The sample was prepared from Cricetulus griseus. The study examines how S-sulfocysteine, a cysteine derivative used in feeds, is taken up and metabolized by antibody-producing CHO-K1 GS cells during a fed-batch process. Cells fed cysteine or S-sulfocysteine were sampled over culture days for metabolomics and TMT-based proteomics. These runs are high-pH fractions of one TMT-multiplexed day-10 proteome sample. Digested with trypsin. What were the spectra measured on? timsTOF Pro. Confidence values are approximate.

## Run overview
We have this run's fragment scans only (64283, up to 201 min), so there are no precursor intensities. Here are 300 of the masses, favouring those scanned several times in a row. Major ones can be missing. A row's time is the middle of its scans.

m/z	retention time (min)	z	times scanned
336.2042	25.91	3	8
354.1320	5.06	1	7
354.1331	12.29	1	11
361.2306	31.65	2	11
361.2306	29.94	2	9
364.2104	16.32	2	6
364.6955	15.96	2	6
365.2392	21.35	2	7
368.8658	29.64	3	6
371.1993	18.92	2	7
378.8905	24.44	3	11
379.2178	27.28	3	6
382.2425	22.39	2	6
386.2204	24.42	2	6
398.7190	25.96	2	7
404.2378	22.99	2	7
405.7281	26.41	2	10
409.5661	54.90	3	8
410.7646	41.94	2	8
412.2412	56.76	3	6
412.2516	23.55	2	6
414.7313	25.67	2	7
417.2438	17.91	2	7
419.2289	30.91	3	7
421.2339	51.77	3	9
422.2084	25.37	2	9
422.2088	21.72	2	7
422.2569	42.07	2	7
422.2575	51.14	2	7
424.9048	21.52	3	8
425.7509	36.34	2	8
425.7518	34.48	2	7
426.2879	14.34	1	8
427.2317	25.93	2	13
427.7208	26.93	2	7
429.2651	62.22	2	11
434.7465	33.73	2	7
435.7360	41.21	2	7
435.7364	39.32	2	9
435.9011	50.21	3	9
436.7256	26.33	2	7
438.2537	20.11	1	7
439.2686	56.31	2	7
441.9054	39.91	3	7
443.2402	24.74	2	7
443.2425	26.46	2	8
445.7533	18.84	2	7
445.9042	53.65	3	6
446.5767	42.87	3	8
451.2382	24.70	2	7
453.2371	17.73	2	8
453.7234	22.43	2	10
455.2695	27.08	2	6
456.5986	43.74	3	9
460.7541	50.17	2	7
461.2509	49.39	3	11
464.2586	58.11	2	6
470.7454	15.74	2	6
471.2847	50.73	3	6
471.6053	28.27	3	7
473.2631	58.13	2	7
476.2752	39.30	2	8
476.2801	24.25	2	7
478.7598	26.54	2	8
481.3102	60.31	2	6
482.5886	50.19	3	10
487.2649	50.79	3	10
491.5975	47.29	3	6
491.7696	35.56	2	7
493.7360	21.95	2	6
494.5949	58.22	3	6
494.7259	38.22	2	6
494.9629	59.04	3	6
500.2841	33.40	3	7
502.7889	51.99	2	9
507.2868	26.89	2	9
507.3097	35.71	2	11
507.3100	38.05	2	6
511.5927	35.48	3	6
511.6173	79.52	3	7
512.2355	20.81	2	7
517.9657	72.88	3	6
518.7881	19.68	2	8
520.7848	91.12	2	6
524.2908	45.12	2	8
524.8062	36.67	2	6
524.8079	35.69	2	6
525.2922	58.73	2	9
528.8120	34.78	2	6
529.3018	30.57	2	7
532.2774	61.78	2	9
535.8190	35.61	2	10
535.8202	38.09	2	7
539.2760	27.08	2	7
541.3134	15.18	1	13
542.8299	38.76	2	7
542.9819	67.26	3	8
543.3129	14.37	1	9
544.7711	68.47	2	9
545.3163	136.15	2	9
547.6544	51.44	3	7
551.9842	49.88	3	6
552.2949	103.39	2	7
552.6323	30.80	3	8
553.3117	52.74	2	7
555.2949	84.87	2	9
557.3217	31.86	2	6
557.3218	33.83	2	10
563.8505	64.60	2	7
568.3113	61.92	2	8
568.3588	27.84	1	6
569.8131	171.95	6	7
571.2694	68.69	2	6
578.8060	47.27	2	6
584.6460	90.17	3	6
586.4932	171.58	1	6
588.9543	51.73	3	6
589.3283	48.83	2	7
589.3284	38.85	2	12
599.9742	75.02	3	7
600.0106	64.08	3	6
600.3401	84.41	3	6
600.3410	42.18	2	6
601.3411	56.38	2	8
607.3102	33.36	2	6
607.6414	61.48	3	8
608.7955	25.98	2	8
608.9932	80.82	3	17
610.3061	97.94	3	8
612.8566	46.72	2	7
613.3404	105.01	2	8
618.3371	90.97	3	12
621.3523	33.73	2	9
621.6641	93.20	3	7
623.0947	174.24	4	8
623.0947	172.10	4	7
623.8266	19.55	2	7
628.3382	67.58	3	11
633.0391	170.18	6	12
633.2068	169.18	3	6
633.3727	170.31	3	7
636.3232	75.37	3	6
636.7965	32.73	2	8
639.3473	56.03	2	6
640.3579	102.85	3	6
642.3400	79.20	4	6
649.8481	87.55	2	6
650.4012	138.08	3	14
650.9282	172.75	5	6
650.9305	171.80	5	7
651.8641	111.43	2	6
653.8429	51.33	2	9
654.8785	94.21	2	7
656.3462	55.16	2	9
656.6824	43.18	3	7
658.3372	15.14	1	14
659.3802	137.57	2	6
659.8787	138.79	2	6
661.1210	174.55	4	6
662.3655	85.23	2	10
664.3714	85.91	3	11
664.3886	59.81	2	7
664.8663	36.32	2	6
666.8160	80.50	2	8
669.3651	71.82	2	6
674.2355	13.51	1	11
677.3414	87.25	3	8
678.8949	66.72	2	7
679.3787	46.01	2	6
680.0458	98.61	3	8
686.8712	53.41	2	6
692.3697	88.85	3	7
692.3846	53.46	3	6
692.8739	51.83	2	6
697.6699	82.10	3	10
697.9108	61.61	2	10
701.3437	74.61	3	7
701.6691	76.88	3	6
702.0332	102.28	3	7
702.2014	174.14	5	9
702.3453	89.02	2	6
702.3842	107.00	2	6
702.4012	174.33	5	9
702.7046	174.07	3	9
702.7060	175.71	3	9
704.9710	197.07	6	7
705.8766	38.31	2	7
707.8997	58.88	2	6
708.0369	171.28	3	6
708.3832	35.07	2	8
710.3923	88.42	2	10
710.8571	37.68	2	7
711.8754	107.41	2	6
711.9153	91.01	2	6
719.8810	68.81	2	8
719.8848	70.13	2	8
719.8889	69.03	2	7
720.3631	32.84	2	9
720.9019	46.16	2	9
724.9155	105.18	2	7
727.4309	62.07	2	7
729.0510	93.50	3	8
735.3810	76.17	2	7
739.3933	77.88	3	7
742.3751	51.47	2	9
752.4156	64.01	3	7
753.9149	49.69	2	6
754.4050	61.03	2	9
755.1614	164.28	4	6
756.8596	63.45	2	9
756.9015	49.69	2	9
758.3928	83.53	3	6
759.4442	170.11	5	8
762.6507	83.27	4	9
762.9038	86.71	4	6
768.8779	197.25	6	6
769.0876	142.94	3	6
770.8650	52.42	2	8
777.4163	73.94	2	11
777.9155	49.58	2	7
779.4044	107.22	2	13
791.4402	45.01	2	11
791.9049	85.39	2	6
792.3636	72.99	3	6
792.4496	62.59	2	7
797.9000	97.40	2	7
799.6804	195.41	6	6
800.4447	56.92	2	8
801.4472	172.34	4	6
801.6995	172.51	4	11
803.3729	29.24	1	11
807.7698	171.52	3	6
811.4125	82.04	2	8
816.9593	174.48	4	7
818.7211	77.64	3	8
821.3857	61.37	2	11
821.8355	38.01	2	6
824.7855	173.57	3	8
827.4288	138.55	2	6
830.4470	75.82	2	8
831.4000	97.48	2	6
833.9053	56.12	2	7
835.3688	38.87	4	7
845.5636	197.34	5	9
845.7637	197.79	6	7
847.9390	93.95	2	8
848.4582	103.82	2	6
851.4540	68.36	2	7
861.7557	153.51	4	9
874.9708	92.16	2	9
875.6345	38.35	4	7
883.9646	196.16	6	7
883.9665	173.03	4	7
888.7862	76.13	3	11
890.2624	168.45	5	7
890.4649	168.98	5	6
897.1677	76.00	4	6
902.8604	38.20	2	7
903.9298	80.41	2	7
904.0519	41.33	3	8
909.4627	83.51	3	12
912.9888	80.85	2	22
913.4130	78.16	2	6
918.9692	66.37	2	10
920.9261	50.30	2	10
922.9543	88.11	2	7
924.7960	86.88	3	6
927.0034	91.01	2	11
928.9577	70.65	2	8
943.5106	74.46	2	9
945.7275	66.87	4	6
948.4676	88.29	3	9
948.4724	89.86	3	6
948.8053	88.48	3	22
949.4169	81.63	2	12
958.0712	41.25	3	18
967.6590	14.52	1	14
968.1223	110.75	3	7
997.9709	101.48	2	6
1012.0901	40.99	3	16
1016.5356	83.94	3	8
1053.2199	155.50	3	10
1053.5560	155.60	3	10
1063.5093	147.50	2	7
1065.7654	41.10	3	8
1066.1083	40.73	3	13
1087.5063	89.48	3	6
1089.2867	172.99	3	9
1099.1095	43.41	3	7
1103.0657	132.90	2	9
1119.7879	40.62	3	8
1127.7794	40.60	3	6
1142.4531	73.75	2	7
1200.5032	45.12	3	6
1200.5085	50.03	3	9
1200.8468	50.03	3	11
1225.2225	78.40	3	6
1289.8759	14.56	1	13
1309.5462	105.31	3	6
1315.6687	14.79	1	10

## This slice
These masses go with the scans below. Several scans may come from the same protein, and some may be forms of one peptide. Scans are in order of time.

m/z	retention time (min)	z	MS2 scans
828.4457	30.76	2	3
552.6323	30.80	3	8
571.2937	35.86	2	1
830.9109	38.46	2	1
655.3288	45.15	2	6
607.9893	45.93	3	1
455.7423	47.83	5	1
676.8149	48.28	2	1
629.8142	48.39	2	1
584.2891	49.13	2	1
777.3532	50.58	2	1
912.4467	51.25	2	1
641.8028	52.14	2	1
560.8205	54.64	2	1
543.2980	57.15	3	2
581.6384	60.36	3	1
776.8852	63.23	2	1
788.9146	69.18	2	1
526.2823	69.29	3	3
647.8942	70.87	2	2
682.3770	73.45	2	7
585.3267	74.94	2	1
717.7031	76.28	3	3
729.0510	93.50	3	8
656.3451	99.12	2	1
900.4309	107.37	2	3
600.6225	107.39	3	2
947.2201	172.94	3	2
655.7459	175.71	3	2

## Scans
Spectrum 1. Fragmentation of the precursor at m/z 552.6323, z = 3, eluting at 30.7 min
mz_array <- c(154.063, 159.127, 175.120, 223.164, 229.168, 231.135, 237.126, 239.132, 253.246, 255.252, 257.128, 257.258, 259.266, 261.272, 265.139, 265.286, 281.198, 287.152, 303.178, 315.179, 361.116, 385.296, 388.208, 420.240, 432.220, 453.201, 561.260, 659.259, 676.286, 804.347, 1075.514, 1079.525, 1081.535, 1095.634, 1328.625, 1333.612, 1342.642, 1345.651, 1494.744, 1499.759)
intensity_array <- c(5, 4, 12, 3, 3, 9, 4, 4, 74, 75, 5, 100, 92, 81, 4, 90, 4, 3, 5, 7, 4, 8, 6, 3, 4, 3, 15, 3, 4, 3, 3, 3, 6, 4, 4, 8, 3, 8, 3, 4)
Rank 1: [TMTpro]-DK[TMTpro]QDEEQR
Match confidence: 90%
Fragment assignments:
  175.120 y1
  303.178 y2
  420.240 b1
  432.220 y3
  561.260 y4
  659.259 y5-NH3
  676.286 y5
  804.347 y6
  1095.634 b4

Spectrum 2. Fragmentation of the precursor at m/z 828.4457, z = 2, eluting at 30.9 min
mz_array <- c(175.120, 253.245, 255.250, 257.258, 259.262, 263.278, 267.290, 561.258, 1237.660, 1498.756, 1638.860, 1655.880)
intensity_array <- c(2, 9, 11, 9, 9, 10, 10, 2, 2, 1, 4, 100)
Rank 1: [TMTpro]-DK[TMTpro]QDEEQR
Match confidence: 90%
Fragment assignments:
  175.120 y1
  561.258 y4
  1655.880 precursor

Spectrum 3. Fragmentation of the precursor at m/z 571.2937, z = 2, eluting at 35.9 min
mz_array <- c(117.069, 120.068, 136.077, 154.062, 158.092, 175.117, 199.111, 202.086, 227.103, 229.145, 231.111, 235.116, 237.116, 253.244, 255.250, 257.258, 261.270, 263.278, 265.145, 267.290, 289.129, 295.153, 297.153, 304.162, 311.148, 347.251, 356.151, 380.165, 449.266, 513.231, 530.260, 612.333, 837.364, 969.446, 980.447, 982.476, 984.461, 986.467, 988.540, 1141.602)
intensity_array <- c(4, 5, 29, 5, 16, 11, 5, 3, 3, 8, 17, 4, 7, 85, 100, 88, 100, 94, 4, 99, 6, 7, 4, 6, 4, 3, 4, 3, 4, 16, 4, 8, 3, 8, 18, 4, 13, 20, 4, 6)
Rank 1: [TMTpro]-SGYPEER
Match confidence: 90%
Fragment assignments:
  136.077 immonium Y
  158.092 y1-NH3
  175.117 y1
  304.162 y2
  449.266 b2
  513.231 y4-NH3
  530.260 y4
  612.333 b3

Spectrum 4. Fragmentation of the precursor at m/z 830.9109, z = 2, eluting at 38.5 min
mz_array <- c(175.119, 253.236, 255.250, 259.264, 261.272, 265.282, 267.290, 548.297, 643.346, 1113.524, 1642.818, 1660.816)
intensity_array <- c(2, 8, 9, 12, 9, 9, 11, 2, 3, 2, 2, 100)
Rank 1: [TMTpro]-ENPGSGGDAGPTAAR
Match confidence: 60%
Fragment assignments:
  175.119 y1
  548.297 b2
  643.346 y7
  1113.524 y13
  1660.816 precursor

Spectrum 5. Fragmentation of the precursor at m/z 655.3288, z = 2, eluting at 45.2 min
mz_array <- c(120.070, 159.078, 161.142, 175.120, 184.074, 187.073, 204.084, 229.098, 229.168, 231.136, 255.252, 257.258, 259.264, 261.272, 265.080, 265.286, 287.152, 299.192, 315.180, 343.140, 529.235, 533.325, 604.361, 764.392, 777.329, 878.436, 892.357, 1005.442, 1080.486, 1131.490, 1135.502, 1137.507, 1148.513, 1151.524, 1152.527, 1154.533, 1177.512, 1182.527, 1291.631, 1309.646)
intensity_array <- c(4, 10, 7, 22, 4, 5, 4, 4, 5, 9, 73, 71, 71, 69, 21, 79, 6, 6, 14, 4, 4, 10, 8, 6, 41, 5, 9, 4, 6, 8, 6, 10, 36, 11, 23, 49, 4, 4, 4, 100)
Rank 1: [TMTpro]-LDAC[Carbamidomethyl]NQER
Match confidence: 90%
Fragment assignments:
  175.120 y1
  529.235 y4-NH3
  533.325 b2
  604.361 b3
  764.392 b4
  777.329 y6
  878.436 b5
  892.357 y7
  1309.646 precursor

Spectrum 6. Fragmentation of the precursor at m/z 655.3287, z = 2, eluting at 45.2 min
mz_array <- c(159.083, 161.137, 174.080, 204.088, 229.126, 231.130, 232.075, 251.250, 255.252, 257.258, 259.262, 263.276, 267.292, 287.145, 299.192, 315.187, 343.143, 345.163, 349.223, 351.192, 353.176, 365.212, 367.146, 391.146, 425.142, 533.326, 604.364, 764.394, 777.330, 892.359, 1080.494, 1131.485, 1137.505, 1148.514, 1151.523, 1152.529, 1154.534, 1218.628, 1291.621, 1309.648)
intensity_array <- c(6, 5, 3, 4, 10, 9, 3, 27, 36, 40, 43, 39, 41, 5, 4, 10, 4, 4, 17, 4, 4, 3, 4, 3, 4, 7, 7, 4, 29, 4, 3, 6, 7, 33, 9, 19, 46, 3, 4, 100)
Same precursor as scan 5 and at about the same time. Shared peaks include scan 5's b2, b3, b4, y6 and y7.
Rank 1: [TMTpro]-LDAC[Carbamidomethyl]NQER
Match confidence: 90%
Fragment assignments:
  533.326 b2
  604.364 b3
  764.394 b4
  777.330 y6
  892.359 y7
  1309.648 precursor

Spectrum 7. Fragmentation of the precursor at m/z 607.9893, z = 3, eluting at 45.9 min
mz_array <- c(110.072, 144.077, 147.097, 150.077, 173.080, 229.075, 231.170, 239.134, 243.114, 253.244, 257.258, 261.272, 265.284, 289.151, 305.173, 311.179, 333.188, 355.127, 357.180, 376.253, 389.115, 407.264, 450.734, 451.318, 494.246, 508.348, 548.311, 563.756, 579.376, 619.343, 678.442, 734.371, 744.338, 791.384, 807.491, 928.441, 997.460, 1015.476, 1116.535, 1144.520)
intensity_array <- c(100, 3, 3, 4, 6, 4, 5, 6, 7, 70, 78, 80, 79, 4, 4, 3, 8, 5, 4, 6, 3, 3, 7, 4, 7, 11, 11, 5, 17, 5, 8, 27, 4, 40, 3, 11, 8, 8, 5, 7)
Rank 1: [TMTpro]-AEGGDGHSEVAGK[TMTpro]
Match confidence: 99%
Fragment assignments:
  110.072 immonium H
  357.180 internal EVAG
  376.253 b1
  451.318 y1
  508.348 y2
  563.756 b9-H2O^2+
  579.376 y3
  619.343 b4
  678.442 y4
  734.371 b5
  791.384 b6
  807.491 y5
  928.441 b7
  997.460 b8-H2O
  1015.476 b8
  1144.520 b9

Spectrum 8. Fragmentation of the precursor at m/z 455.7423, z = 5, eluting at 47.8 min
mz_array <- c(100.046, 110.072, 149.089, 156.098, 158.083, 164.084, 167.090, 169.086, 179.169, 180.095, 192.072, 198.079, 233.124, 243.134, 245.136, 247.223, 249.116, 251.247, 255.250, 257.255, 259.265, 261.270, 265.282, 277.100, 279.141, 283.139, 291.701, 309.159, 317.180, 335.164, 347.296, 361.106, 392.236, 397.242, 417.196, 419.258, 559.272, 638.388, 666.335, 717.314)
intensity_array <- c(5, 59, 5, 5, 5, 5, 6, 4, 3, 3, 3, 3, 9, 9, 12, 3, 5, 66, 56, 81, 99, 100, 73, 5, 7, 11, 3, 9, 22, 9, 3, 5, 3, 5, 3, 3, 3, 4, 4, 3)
Rank 1: none found

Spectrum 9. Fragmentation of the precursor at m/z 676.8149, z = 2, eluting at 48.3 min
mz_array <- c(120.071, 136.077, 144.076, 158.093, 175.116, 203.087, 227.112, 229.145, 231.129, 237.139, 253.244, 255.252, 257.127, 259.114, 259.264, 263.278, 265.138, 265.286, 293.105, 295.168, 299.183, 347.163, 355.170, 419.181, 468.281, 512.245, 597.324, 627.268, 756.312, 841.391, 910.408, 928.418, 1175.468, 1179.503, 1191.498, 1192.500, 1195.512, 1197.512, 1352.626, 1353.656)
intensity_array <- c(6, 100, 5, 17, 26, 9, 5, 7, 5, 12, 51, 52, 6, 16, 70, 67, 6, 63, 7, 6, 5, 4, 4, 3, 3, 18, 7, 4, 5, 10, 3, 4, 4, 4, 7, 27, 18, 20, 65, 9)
Rank 1: [TMTpro]-YEEDSYSR
Match confidence: 99%
Fragment assignments:
  136.077 immonium Y
  158.093 y1-NH3
  175.116 y1
  468.281 b1
  512.245 y4
  597.324 b2
  627.268 y5
  756.312 y6
  841.391 b4
  910.408 b5-H2O
  928.418 b5
  1352.626 precursor

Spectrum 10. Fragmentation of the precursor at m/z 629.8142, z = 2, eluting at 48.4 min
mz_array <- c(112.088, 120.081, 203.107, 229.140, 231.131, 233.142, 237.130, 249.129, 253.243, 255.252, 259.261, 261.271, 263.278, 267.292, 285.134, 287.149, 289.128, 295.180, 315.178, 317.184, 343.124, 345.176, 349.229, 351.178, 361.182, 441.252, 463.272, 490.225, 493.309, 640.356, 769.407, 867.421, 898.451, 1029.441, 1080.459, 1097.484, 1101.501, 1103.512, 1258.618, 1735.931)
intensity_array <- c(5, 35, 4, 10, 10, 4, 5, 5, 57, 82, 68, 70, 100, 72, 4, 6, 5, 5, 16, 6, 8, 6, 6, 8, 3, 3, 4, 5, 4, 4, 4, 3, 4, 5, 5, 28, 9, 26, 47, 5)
Rank 1: [TMTpro]-STFEEEGR
Match confidence: 90%
Fragment assignments:
  112.088 immonium R-NH3
  120.081 immonium F
  361.182 y3
  490.225 y4
  640.356 b3
  769.407 b4
  898.451 b5
  1258.618 precursor

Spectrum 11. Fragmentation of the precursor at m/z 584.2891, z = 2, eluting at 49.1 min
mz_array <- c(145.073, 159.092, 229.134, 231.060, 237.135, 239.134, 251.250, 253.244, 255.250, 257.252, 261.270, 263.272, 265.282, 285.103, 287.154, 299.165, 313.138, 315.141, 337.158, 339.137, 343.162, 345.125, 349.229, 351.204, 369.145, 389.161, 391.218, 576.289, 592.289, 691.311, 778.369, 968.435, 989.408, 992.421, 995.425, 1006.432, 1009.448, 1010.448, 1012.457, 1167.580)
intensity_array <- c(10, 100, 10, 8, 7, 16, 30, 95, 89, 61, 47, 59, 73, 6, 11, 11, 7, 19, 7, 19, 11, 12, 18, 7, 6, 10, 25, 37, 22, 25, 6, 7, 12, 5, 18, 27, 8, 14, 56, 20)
Rank 1: [TMTpro]-GDDWTNR
Match confidence: 50%
Fragment assignments:
  159.092 immonium W
  337.158 y5-H2O^2+
  576.289 y4
  592.289 b3
  691.311 y5
  778.369 b4

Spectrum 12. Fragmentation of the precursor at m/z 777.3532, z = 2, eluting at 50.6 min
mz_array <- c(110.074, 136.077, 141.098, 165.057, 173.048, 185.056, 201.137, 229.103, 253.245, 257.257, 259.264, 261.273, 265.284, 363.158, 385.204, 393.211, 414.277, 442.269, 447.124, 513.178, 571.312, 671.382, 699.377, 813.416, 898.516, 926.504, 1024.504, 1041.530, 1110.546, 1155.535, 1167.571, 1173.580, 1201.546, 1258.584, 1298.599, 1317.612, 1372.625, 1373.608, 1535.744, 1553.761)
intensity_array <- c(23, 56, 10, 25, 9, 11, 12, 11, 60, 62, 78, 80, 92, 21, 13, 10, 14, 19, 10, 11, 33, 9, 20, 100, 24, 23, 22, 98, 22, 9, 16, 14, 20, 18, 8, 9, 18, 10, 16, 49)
Rank 1: [TMTpro]-HEQNIDC[Carbamidomethyl]GGGY
Match confidence: 99%
Fragment assignments:
  110.074 immonium H
  136.077 immonium Y
  414.277 a1
  442.269 b1
  513.178 y5
  571.312 b2
  671.382 a3
  699.377 b3
  813.416 b4
  926.504 b5
  1024.504 b6-NH3
  1041.530 b6
  1201.546 b7
  1258.584 b8
  1372.625 b10

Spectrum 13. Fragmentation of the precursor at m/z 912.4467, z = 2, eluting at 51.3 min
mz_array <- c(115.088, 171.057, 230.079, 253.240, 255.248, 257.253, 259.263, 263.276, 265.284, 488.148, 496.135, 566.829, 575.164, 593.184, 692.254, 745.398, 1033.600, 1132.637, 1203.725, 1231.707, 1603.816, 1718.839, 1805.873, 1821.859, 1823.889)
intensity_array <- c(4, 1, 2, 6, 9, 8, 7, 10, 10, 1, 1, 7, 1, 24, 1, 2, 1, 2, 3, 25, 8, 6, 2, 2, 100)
Rank 1: [TMTpro]-RVQQSSAAVPC[Carbamidomethyl]DDS
Match confidence: 90%
Fragment assignments:
  496.135 y4
  593.184 y5
  692.254 y6
  1132.637 b8
  1231.707 b9
  1603.816 b12
  1718.839 b13
  1823.889 precursor

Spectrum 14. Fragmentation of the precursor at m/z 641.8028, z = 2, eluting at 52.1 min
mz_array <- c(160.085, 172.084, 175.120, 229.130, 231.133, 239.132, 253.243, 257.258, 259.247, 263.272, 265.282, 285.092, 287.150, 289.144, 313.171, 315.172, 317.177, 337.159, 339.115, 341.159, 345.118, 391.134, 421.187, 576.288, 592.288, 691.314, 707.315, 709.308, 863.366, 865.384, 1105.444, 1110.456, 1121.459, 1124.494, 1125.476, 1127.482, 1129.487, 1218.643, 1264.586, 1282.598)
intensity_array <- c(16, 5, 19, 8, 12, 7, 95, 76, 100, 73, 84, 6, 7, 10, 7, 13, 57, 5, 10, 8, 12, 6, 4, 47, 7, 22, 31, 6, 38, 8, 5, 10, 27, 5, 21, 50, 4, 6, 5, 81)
Rank 1: [TMTpro]-DGDDWTNR
Match confidence: 98%
Fragment assignments:
  175.120 y1
  337.159 y5-H2O^2+
  576.288 y4
  592.288 b3
  691.314 y5
  707.315 b4
  863.366 y7
  1282.598 precursor

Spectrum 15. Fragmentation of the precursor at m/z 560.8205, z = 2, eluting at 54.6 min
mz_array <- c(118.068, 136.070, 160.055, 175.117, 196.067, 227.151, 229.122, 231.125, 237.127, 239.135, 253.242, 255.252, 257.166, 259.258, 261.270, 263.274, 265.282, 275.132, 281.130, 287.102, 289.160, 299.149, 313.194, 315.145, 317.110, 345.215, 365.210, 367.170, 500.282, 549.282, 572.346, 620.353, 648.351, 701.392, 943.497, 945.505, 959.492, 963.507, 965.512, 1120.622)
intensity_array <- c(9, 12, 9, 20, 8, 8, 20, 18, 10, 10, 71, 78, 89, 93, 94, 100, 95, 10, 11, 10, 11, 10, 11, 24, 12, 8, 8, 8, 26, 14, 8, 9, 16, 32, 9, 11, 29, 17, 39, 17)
Rank 1: [TMTpro]-DEVLANR
Match confidence: 90%
Fragment assignments:
  175.117 y1
  289.160 y2
  549.282 b2
  572.346 y5
  620.353 a3
  648.351 b3
  701.392 y6
  1120.622 precursor

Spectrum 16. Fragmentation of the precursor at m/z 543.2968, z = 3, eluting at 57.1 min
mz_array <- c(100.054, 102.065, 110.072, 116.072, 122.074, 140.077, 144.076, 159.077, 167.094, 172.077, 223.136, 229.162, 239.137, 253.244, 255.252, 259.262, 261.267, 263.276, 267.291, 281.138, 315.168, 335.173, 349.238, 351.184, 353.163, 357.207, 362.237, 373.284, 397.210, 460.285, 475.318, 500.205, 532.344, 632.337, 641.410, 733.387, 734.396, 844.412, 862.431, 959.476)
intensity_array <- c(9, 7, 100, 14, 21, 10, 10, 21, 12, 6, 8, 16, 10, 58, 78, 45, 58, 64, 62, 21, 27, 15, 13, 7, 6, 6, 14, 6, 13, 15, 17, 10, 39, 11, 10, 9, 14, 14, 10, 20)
Rank 1: [TMTpro]-GLGHPETGDAITR
Match confidence: 99%
Fragment assignments:
  110.072 immonium H
  362.237 b1
  460.285 y4
  475.318 b2
  532.344 b3
  632.337 y6
  733.387 y7
  844.412 y8-H2O
  862.431 y8
  959.476 y9

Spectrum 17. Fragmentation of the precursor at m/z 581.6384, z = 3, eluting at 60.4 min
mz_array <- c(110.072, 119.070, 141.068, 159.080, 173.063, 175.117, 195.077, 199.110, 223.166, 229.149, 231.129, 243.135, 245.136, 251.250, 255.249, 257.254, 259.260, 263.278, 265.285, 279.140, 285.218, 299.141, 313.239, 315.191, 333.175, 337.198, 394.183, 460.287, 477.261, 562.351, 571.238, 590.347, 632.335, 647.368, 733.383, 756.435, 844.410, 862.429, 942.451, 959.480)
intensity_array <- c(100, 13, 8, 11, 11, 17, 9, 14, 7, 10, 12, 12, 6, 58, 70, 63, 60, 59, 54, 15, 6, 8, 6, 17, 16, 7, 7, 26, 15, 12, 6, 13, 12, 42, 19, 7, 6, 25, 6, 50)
Relative to scan 16, the neutral mass is about 115.02 Da heavier. The peaks in common include that scan's y4, y6, y7, y8 and y9. Shifted by that mass: scan 16's b1 to 477.261 (b2 here), b2 to 590.347 (b3 here), b3 to 647.368 (b4 here).
Rank 1: [TMTpro]-DGLGHPETGDAITR
Match confidence: 99%
Fragment assignments:
  110.072 immonium H
  175.117 y1
  460.287 y4
  477.261 b2
  562.351 a3
  571.238 internal PETGDA
  590.347 b3
  632.335 y6
  647.368 b4
  733.383 y7
  844.410 y8-H2O
  862.429 y8
  942.451 y9-NH3
  959.480 y9

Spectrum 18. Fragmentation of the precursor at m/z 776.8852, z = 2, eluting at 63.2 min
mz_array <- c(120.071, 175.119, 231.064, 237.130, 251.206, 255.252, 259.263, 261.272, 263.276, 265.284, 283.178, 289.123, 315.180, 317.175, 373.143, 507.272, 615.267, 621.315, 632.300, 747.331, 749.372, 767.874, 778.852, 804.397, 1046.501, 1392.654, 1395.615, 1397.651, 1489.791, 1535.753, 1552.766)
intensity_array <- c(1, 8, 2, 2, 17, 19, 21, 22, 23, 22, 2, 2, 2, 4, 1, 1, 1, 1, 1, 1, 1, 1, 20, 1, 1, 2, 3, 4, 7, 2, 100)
Rank 1: [TMTpro]-SDNQWASGEVR
Match confidence: 90%
Fragment assignments:
  175.119 y1
  507.272 b2
  621.315 b3
  749.372 b4
  767.874 precursor-H2O^2+
  804.397 y7
  1046.501 y9
  1552.766 precursor

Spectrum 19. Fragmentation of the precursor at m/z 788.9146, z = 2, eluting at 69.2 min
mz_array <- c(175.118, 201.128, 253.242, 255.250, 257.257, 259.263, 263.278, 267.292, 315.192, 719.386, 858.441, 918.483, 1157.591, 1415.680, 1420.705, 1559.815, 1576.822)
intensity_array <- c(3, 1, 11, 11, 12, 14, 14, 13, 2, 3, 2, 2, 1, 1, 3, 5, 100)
Rank 1: [TMTpro]-DALDQAQQVER
Match confidence: 90%
Fragment assignments:
  175.118 y1
  719.386 b4
  858.441 y7
  918.483 b6
  1157.591 y10
  1576.822 precursor

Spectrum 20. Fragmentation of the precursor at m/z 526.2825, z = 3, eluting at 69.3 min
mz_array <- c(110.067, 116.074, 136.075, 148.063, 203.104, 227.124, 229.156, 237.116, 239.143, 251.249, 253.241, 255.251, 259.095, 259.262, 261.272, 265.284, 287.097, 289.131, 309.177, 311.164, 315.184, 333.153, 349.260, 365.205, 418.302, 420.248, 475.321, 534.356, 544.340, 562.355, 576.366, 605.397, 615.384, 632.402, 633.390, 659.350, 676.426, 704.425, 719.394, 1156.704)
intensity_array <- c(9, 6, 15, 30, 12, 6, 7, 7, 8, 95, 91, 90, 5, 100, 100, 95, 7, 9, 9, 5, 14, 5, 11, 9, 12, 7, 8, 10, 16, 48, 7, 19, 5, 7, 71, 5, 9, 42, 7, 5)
Rank 1: [TMTpro]-DALDQAQQVER
Match confidence: 90%
Fragment assignments:
  420.248 b1
  576.366 a3
  659.350 y5
  719.394 b4

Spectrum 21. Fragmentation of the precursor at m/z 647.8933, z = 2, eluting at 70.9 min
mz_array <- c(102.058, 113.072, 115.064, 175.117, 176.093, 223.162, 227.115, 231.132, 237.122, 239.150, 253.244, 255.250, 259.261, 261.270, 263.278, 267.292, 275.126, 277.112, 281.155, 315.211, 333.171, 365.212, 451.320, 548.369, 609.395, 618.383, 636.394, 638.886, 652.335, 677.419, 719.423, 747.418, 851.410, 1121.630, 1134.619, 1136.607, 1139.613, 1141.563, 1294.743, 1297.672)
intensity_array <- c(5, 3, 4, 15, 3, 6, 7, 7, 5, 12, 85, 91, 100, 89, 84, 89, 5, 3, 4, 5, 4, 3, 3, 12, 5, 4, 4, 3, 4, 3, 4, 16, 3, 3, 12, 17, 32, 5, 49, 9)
Rank 1: no peptide assigned

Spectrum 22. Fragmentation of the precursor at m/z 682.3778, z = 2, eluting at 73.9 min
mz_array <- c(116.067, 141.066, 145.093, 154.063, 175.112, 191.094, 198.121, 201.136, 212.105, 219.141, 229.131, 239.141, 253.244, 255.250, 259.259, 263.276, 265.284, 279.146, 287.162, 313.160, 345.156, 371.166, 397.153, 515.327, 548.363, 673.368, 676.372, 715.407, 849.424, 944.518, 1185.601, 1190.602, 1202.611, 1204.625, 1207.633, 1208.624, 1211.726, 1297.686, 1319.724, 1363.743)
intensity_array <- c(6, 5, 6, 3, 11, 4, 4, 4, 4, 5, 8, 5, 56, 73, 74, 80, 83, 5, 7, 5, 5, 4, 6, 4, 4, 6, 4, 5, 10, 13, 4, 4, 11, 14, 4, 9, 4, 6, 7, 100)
Rank 1: [TMTpro]-DQTAELLNR
Match confidence: 90%
Fragment assignments:
  515.327 y4
  673.368 precursor-H2O^2+
  715.407 y6
  849.424 b5
  944.518 y8
  1363.743 precursor

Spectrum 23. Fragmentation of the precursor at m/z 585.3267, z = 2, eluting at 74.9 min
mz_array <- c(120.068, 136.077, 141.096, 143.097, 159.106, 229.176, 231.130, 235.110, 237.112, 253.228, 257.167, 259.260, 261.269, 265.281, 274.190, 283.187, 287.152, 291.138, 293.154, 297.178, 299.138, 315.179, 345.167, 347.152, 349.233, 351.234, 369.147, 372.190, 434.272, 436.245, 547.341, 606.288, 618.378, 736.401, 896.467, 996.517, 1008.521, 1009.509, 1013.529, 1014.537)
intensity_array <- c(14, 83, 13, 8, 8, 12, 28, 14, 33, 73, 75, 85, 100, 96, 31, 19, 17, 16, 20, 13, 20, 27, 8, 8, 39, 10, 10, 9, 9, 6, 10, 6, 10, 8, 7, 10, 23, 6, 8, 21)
Rank 1: [TMTpro]-ELAYDVR
Match confidence: 95%
Fragment assignments:
  136.077 immonium Y
  274.190 y2
  372.190 y3-NH3
  547.341 b2
  606.288 y5-NH3
  618.378 b3
  736.401 y6
  896.467 b5

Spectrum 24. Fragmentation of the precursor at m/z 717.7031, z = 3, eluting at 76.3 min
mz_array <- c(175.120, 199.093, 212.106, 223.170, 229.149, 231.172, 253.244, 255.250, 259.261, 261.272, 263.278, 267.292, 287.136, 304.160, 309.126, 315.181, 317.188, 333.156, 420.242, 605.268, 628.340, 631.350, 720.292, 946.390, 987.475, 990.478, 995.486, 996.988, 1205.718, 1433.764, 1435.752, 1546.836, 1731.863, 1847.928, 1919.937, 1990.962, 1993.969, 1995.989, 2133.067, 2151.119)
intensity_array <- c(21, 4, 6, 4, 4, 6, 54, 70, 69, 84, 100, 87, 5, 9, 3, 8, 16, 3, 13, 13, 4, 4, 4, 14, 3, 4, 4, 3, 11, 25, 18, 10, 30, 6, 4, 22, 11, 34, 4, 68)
Rank 1: [TMTpro]-DPNAAK[TMTpro]PEDWDER
Match confidence: 99%
Fragment assignments:
  175.120 y1
  287.136 y2-NH3
  304.160 y2
  420.242 b1
  605.268 y4
  720.292 y5
  946.390 y7
  1205.718 b6
  1546.836 b9
  1731.863 y12
  1847.928 b11

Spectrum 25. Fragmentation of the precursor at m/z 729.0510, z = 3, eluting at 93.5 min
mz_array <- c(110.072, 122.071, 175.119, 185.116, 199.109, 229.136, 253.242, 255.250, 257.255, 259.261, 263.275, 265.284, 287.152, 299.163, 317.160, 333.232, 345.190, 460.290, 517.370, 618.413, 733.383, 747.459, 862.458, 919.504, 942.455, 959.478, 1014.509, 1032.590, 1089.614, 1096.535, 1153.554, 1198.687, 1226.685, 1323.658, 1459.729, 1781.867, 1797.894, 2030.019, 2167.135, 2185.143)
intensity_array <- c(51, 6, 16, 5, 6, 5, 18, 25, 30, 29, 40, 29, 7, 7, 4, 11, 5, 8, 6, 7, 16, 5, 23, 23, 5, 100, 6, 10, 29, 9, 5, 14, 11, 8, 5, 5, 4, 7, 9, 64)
Relative to scan 17, the neutral mass is about 442.24 Da heavier. The peaks in common include scan 17's y1, y4, y7 and y9. Shifted by that mass: scan 17's b2 to 919.504 (b6 here), b3 to 1032.590 (b7 here), b4 to 1089.614 (b8 here).
Rank 1: [TMTpro]-VLTEDGLGHPETGDAITR
Match confidence: 99%
Fragment assignments:
  110.072 immonium H
  175.119 y1
  460.290 y4
  517.370 b2
  618.413 b3
  733.383 y7
  747.459 b4
  919.504 b6
  942.455 y9-NH3
  959.478 y9
  1032.590 b7
  1089.614 b8
  1096.535 y10
  1153.554 y11
  1226.685 b9
  1323.658 y13
  1781.867 y17
  2185.143 precursor

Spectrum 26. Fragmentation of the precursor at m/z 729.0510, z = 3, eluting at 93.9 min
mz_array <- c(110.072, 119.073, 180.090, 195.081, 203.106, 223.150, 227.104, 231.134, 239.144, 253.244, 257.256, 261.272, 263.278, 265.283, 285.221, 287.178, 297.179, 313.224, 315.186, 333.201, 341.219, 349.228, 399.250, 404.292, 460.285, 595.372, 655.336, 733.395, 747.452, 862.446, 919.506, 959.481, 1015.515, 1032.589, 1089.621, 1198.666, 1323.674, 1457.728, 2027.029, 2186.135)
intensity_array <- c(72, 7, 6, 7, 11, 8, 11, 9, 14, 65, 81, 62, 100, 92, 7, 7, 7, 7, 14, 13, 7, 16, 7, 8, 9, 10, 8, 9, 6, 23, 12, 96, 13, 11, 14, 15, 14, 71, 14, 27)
The same precursor as scan 25 and at about the same time. Recurring here: that scan's b4, b6, b7, b8, y4, y7, y9 and y13.
Rank 1: [TMTpro]-VLTEDGLGHPETGDAITR
Match confidence: 90%
Fragment assignments:
  110.072 immonium H
  460.285 y4
  733.395 y7
  747.452 b4
  919.506 b6
  959.481 y9
  1032.589 b7
  1089.621 b8
  1323.674 y13

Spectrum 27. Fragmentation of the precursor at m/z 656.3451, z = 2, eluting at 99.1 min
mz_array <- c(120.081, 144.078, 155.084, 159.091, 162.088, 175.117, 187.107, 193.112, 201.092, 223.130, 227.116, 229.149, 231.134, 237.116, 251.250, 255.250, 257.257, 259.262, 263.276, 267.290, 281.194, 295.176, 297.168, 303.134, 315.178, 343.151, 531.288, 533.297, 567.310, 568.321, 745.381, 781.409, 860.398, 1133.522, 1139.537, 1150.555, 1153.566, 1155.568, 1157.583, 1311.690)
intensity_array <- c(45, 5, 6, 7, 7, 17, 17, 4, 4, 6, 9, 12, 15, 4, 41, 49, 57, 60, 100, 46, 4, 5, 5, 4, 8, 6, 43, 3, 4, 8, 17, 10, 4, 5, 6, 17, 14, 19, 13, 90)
Rank 1: [TMTpro]-FDVDIGGER
Match confidence: 98%
Fragment assignments:
  120.081 immonium F
  175.117 y1
  201.092 y4-NH3^2+
  531.288 y5
  567.310 b2
  745.381 y7
  781.409 b4
  860.398 y8
  1311.690 precursor

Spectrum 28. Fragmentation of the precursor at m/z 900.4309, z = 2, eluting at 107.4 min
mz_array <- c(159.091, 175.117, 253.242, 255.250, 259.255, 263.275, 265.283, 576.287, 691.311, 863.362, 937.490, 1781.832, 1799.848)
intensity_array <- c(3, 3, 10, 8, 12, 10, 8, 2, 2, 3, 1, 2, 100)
Against scan 14, this peptide measures about 517.26 Da heavier. Shared peaks include that scan's y1, y4, y5 and y7.
Rank 1: [TMTpro]-EQFLDGDDWTNR
Match confidence: 90%
Fragment assignments:
  159.091 immonium W
  175.117 y1
  576.287 y4
  691.311 y5
  863.362 y7
  937.490 b5
  1799.848 precursor

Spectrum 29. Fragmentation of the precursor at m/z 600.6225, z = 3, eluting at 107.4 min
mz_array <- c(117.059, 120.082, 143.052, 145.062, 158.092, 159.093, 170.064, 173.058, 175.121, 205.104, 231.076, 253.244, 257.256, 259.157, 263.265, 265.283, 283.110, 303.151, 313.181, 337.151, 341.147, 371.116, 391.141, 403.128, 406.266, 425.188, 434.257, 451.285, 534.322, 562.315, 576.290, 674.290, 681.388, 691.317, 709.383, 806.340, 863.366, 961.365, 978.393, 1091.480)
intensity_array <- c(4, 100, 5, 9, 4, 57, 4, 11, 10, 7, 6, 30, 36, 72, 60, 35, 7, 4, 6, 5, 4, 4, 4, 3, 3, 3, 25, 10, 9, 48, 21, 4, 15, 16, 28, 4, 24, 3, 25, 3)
The same neutral mass as scan 28, in a different charge state and at about the same time. Shared peaks include scan 28's y1, y4, y5 and y7.
Rank 1: [TMTpro]-EQFLDGDDWTNR
Match confidence: 99%
Fragment assignments:
  120.082 immonium F
  145.062 internal DG-CO
  158.092 y1-NH3
  159.093 immonium W
  173.058 internal DG
  175.121 y1
  337.151 y5-H2O^2+
  406.266 a1
  434.257 b1
  534.322 a2
  562.315 b2
  576.290 y4
  674.290 y5-NH3
  681.388 a3
  691.317 y5
  709.383 b3
  806.340 y6
  863.366 y7
  961.365 y8-NH3
  978.393 y8
  1091.480 y9

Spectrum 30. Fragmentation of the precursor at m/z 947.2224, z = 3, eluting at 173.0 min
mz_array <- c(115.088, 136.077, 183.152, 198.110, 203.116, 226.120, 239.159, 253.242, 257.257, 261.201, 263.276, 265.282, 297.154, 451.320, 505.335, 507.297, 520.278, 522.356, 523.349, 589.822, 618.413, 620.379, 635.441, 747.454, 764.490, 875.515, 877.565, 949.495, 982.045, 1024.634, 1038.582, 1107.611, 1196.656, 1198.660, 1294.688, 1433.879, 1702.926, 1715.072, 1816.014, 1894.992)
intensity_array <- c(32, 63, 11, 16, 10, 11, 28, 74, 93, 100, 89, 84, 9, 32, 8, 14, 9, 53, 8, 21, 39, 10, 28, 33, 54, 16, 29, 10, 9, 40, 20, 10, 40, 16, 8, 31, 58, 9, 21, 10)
Rank 1: [TMTpro]-SLIEQYSAPLPQAIFLELAK[TMTpro]
Match confidence: 99%
Fragment assignments:
  136.077 immonium Y
  226.120 internal PQ
  297.154 internal PQA
  451.320 y1
  505.335 b2
  522.356 y2
  618.413 b3
  620.379 internal PLPQAI
  635.441 y3
  747.454 b4
  764.490 y4
  875.515 b5
  877.565 y5
  1024.634 y6
  1038.582 b6
  1107.611 b7-H2O
  1196.656 b8
  1433.879 y10
  1702.926 b13
  1715.072 y13
  1816.014 b14

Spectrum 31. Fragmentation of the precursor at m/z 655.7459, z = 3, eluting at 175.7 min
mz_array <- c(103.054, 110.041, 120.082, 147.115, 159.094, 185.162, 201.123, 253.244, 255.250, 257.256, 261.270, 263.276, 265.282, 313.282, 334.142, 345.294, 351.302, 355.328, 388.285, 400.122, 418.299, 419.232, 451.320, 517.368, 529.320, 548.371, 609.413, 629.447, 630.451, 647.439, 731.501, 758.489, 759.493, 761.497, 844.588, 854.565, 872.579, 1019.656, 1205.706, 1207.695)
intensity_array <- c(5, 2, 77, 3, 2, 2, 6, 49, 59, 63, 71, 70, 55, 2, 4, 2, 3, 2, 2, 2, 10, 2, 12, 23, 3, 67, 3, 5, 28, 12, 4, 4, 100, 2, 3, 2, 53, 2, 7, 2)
Rank 1: [TMTpro]-IVLELFADIVPK[TMTpro]
Match confidence: 99%
Fragment assignments:
  120.082 immonium F
  334.142 internal FAD
  418.299 b1
  451.320 y1
  517.368 b2
  548.371 y2
  630.451 b3
  647.439 y3
  731.501 a4
  759.493 b4
  844.588 a5
  854.565 b5-H2O
  872.579 b5
  1019.656 b6
  1205.706 b8

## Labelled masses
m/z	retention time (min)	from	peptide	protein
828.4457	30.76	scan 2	[TMTpro]-DK[TMTpro]QDEEQR	CALR
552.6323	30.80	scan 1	[TMTpro]-DK[TMTpro]QDEEQR	CALR
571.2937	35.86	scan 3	[TMTpro]-SGYPEER	Rab3gap1
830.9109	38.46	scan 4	[TMTpro]-ENPGSGGDAGPTAAR (uncertain)	Immunity-related GTPase family Q protein isoform X1 (A0A9J7H5K2), if the peptide is right
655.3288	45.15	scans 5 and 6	[TMTpro]-LDAC[Carbamidomethyl]NQER	Fdps
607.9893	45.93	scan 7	[TMTpro]-AEGGDGHSEVAGK[TMTpro]	Tti2
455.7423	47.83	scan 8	not assigned	-
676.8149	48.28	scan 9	[TMTpro]-YEEDSYSR	Fdps
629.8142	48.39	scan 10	[TMTpro]-STFEEEGR	Rab3gap1
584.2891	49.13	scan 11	[TMTpro]-GDDWTNR (only a guess)	CALR, if the peptide is right
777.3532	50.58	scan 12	[TMTpro]-HEQNIDC[Carbamidomethyl]GGGY	CALR
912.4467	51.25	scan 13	[TMTpro]-RVQQSSAAVPC[Carbamidomethyl]DDS	Tti2
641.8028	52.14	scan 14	[TMTpro]-DGDDWTNR	CALR
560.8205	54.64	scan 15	[TMTpro]-DEVLANR	Prkdc
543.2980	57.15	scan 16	[TMTpro]-GLGHPETGDAITR	Fdps
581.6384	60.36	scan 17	[TMTpro]-DGLGHPETGDAITR	Fdps
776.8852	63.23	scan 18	[TMTpro]-SDNQWASGEVR	Prkdc
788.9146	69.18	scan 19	[TMTpro]-DALDQAQQVER	Clip2
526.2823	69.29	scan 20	[TMTpro]-DALDQAQQVER	Clip2
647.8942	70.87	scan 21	not assigned	-
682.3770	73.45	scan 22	[TMTpro]-DQTAELLNR	Immunity-related GTPase family Q protein isoform X1 (A0A9J7H5K2)
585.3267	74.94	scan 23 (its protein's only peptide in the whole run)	[TMTpro]-ELAYDVR	Qsox1 (rests on one peptide)
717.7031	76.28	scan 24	[TMTpro]-DPNAAK[TMTpro]PEDWDER	a variant or close relative of CALR
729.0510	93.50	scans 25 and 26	[TMTpro]-VLTEDGLGHPETGDAITR	Fdps
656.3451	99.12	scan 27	[TMTpro]-FDVDIGGER	Peptidyl-prolyl cis-trans isomerase D (A0A3L7IHP4)
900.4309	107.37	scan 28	[TMTpro]-EQFLDGDDWTNR	CALR
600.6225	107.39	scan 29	[TMTpro]-EQFLDGDDWTNR	CALR
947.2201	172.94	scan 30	[TMTpro]-SLIEQYSAPLPQAIFLELAK[TMTpro]	Fdps
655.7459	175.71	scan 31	[TMTpro]-IVLELFADIVPK[TMTpro]	Peptidyl-prolyl cis-trans isomerase D (A0A3L7IHP4)

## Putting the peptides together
- Scans 1, 2, 12, 14, 24, 28 and 29: 5 peptides of Calreticulin (CALR, Q8K3H7) or of its close relatives. Scan 11 may belong here too.
- Scans 3 and 10: 2 peptides of Rab3 GTPase-activating protein catalytic subunit (Rab3gap1, A0A8C2QMQ4). These scans cover residues 348-355 and 924-930 of its 988 residues.
- Scans 5, 6, 9, 16, 17, 25, 26 and 30: 6 peptides of Farnesyl pyrophosphate synthase (Fdps, A0A9J7HAE3). These scans cover residues 74-81, 94-111, 384-391 and 394-413 of its 420 residues.
- Scans 7 and 13: 2 peptides of Armadillo-type fold containing protein (Tti2, A0A061IMU4). These scans cover residues 101-113 and 496-509 of its 509 residues.
- Scans 15 and 18: 2 peptides of DNA-dependent protein kinase catalytic subunit (Prkdc, A0A9J7FV80). These scans cover residues 513-523 and 2211-2217 of its 4135 residues.
- Scans 27 and 31: 2 peptides of Peptidyl-prolyl cis-trans isomerase D (LOC100752921, A0A3L7IHP4). These scans cover residues 20-28 and 32-43 of its 370 residues.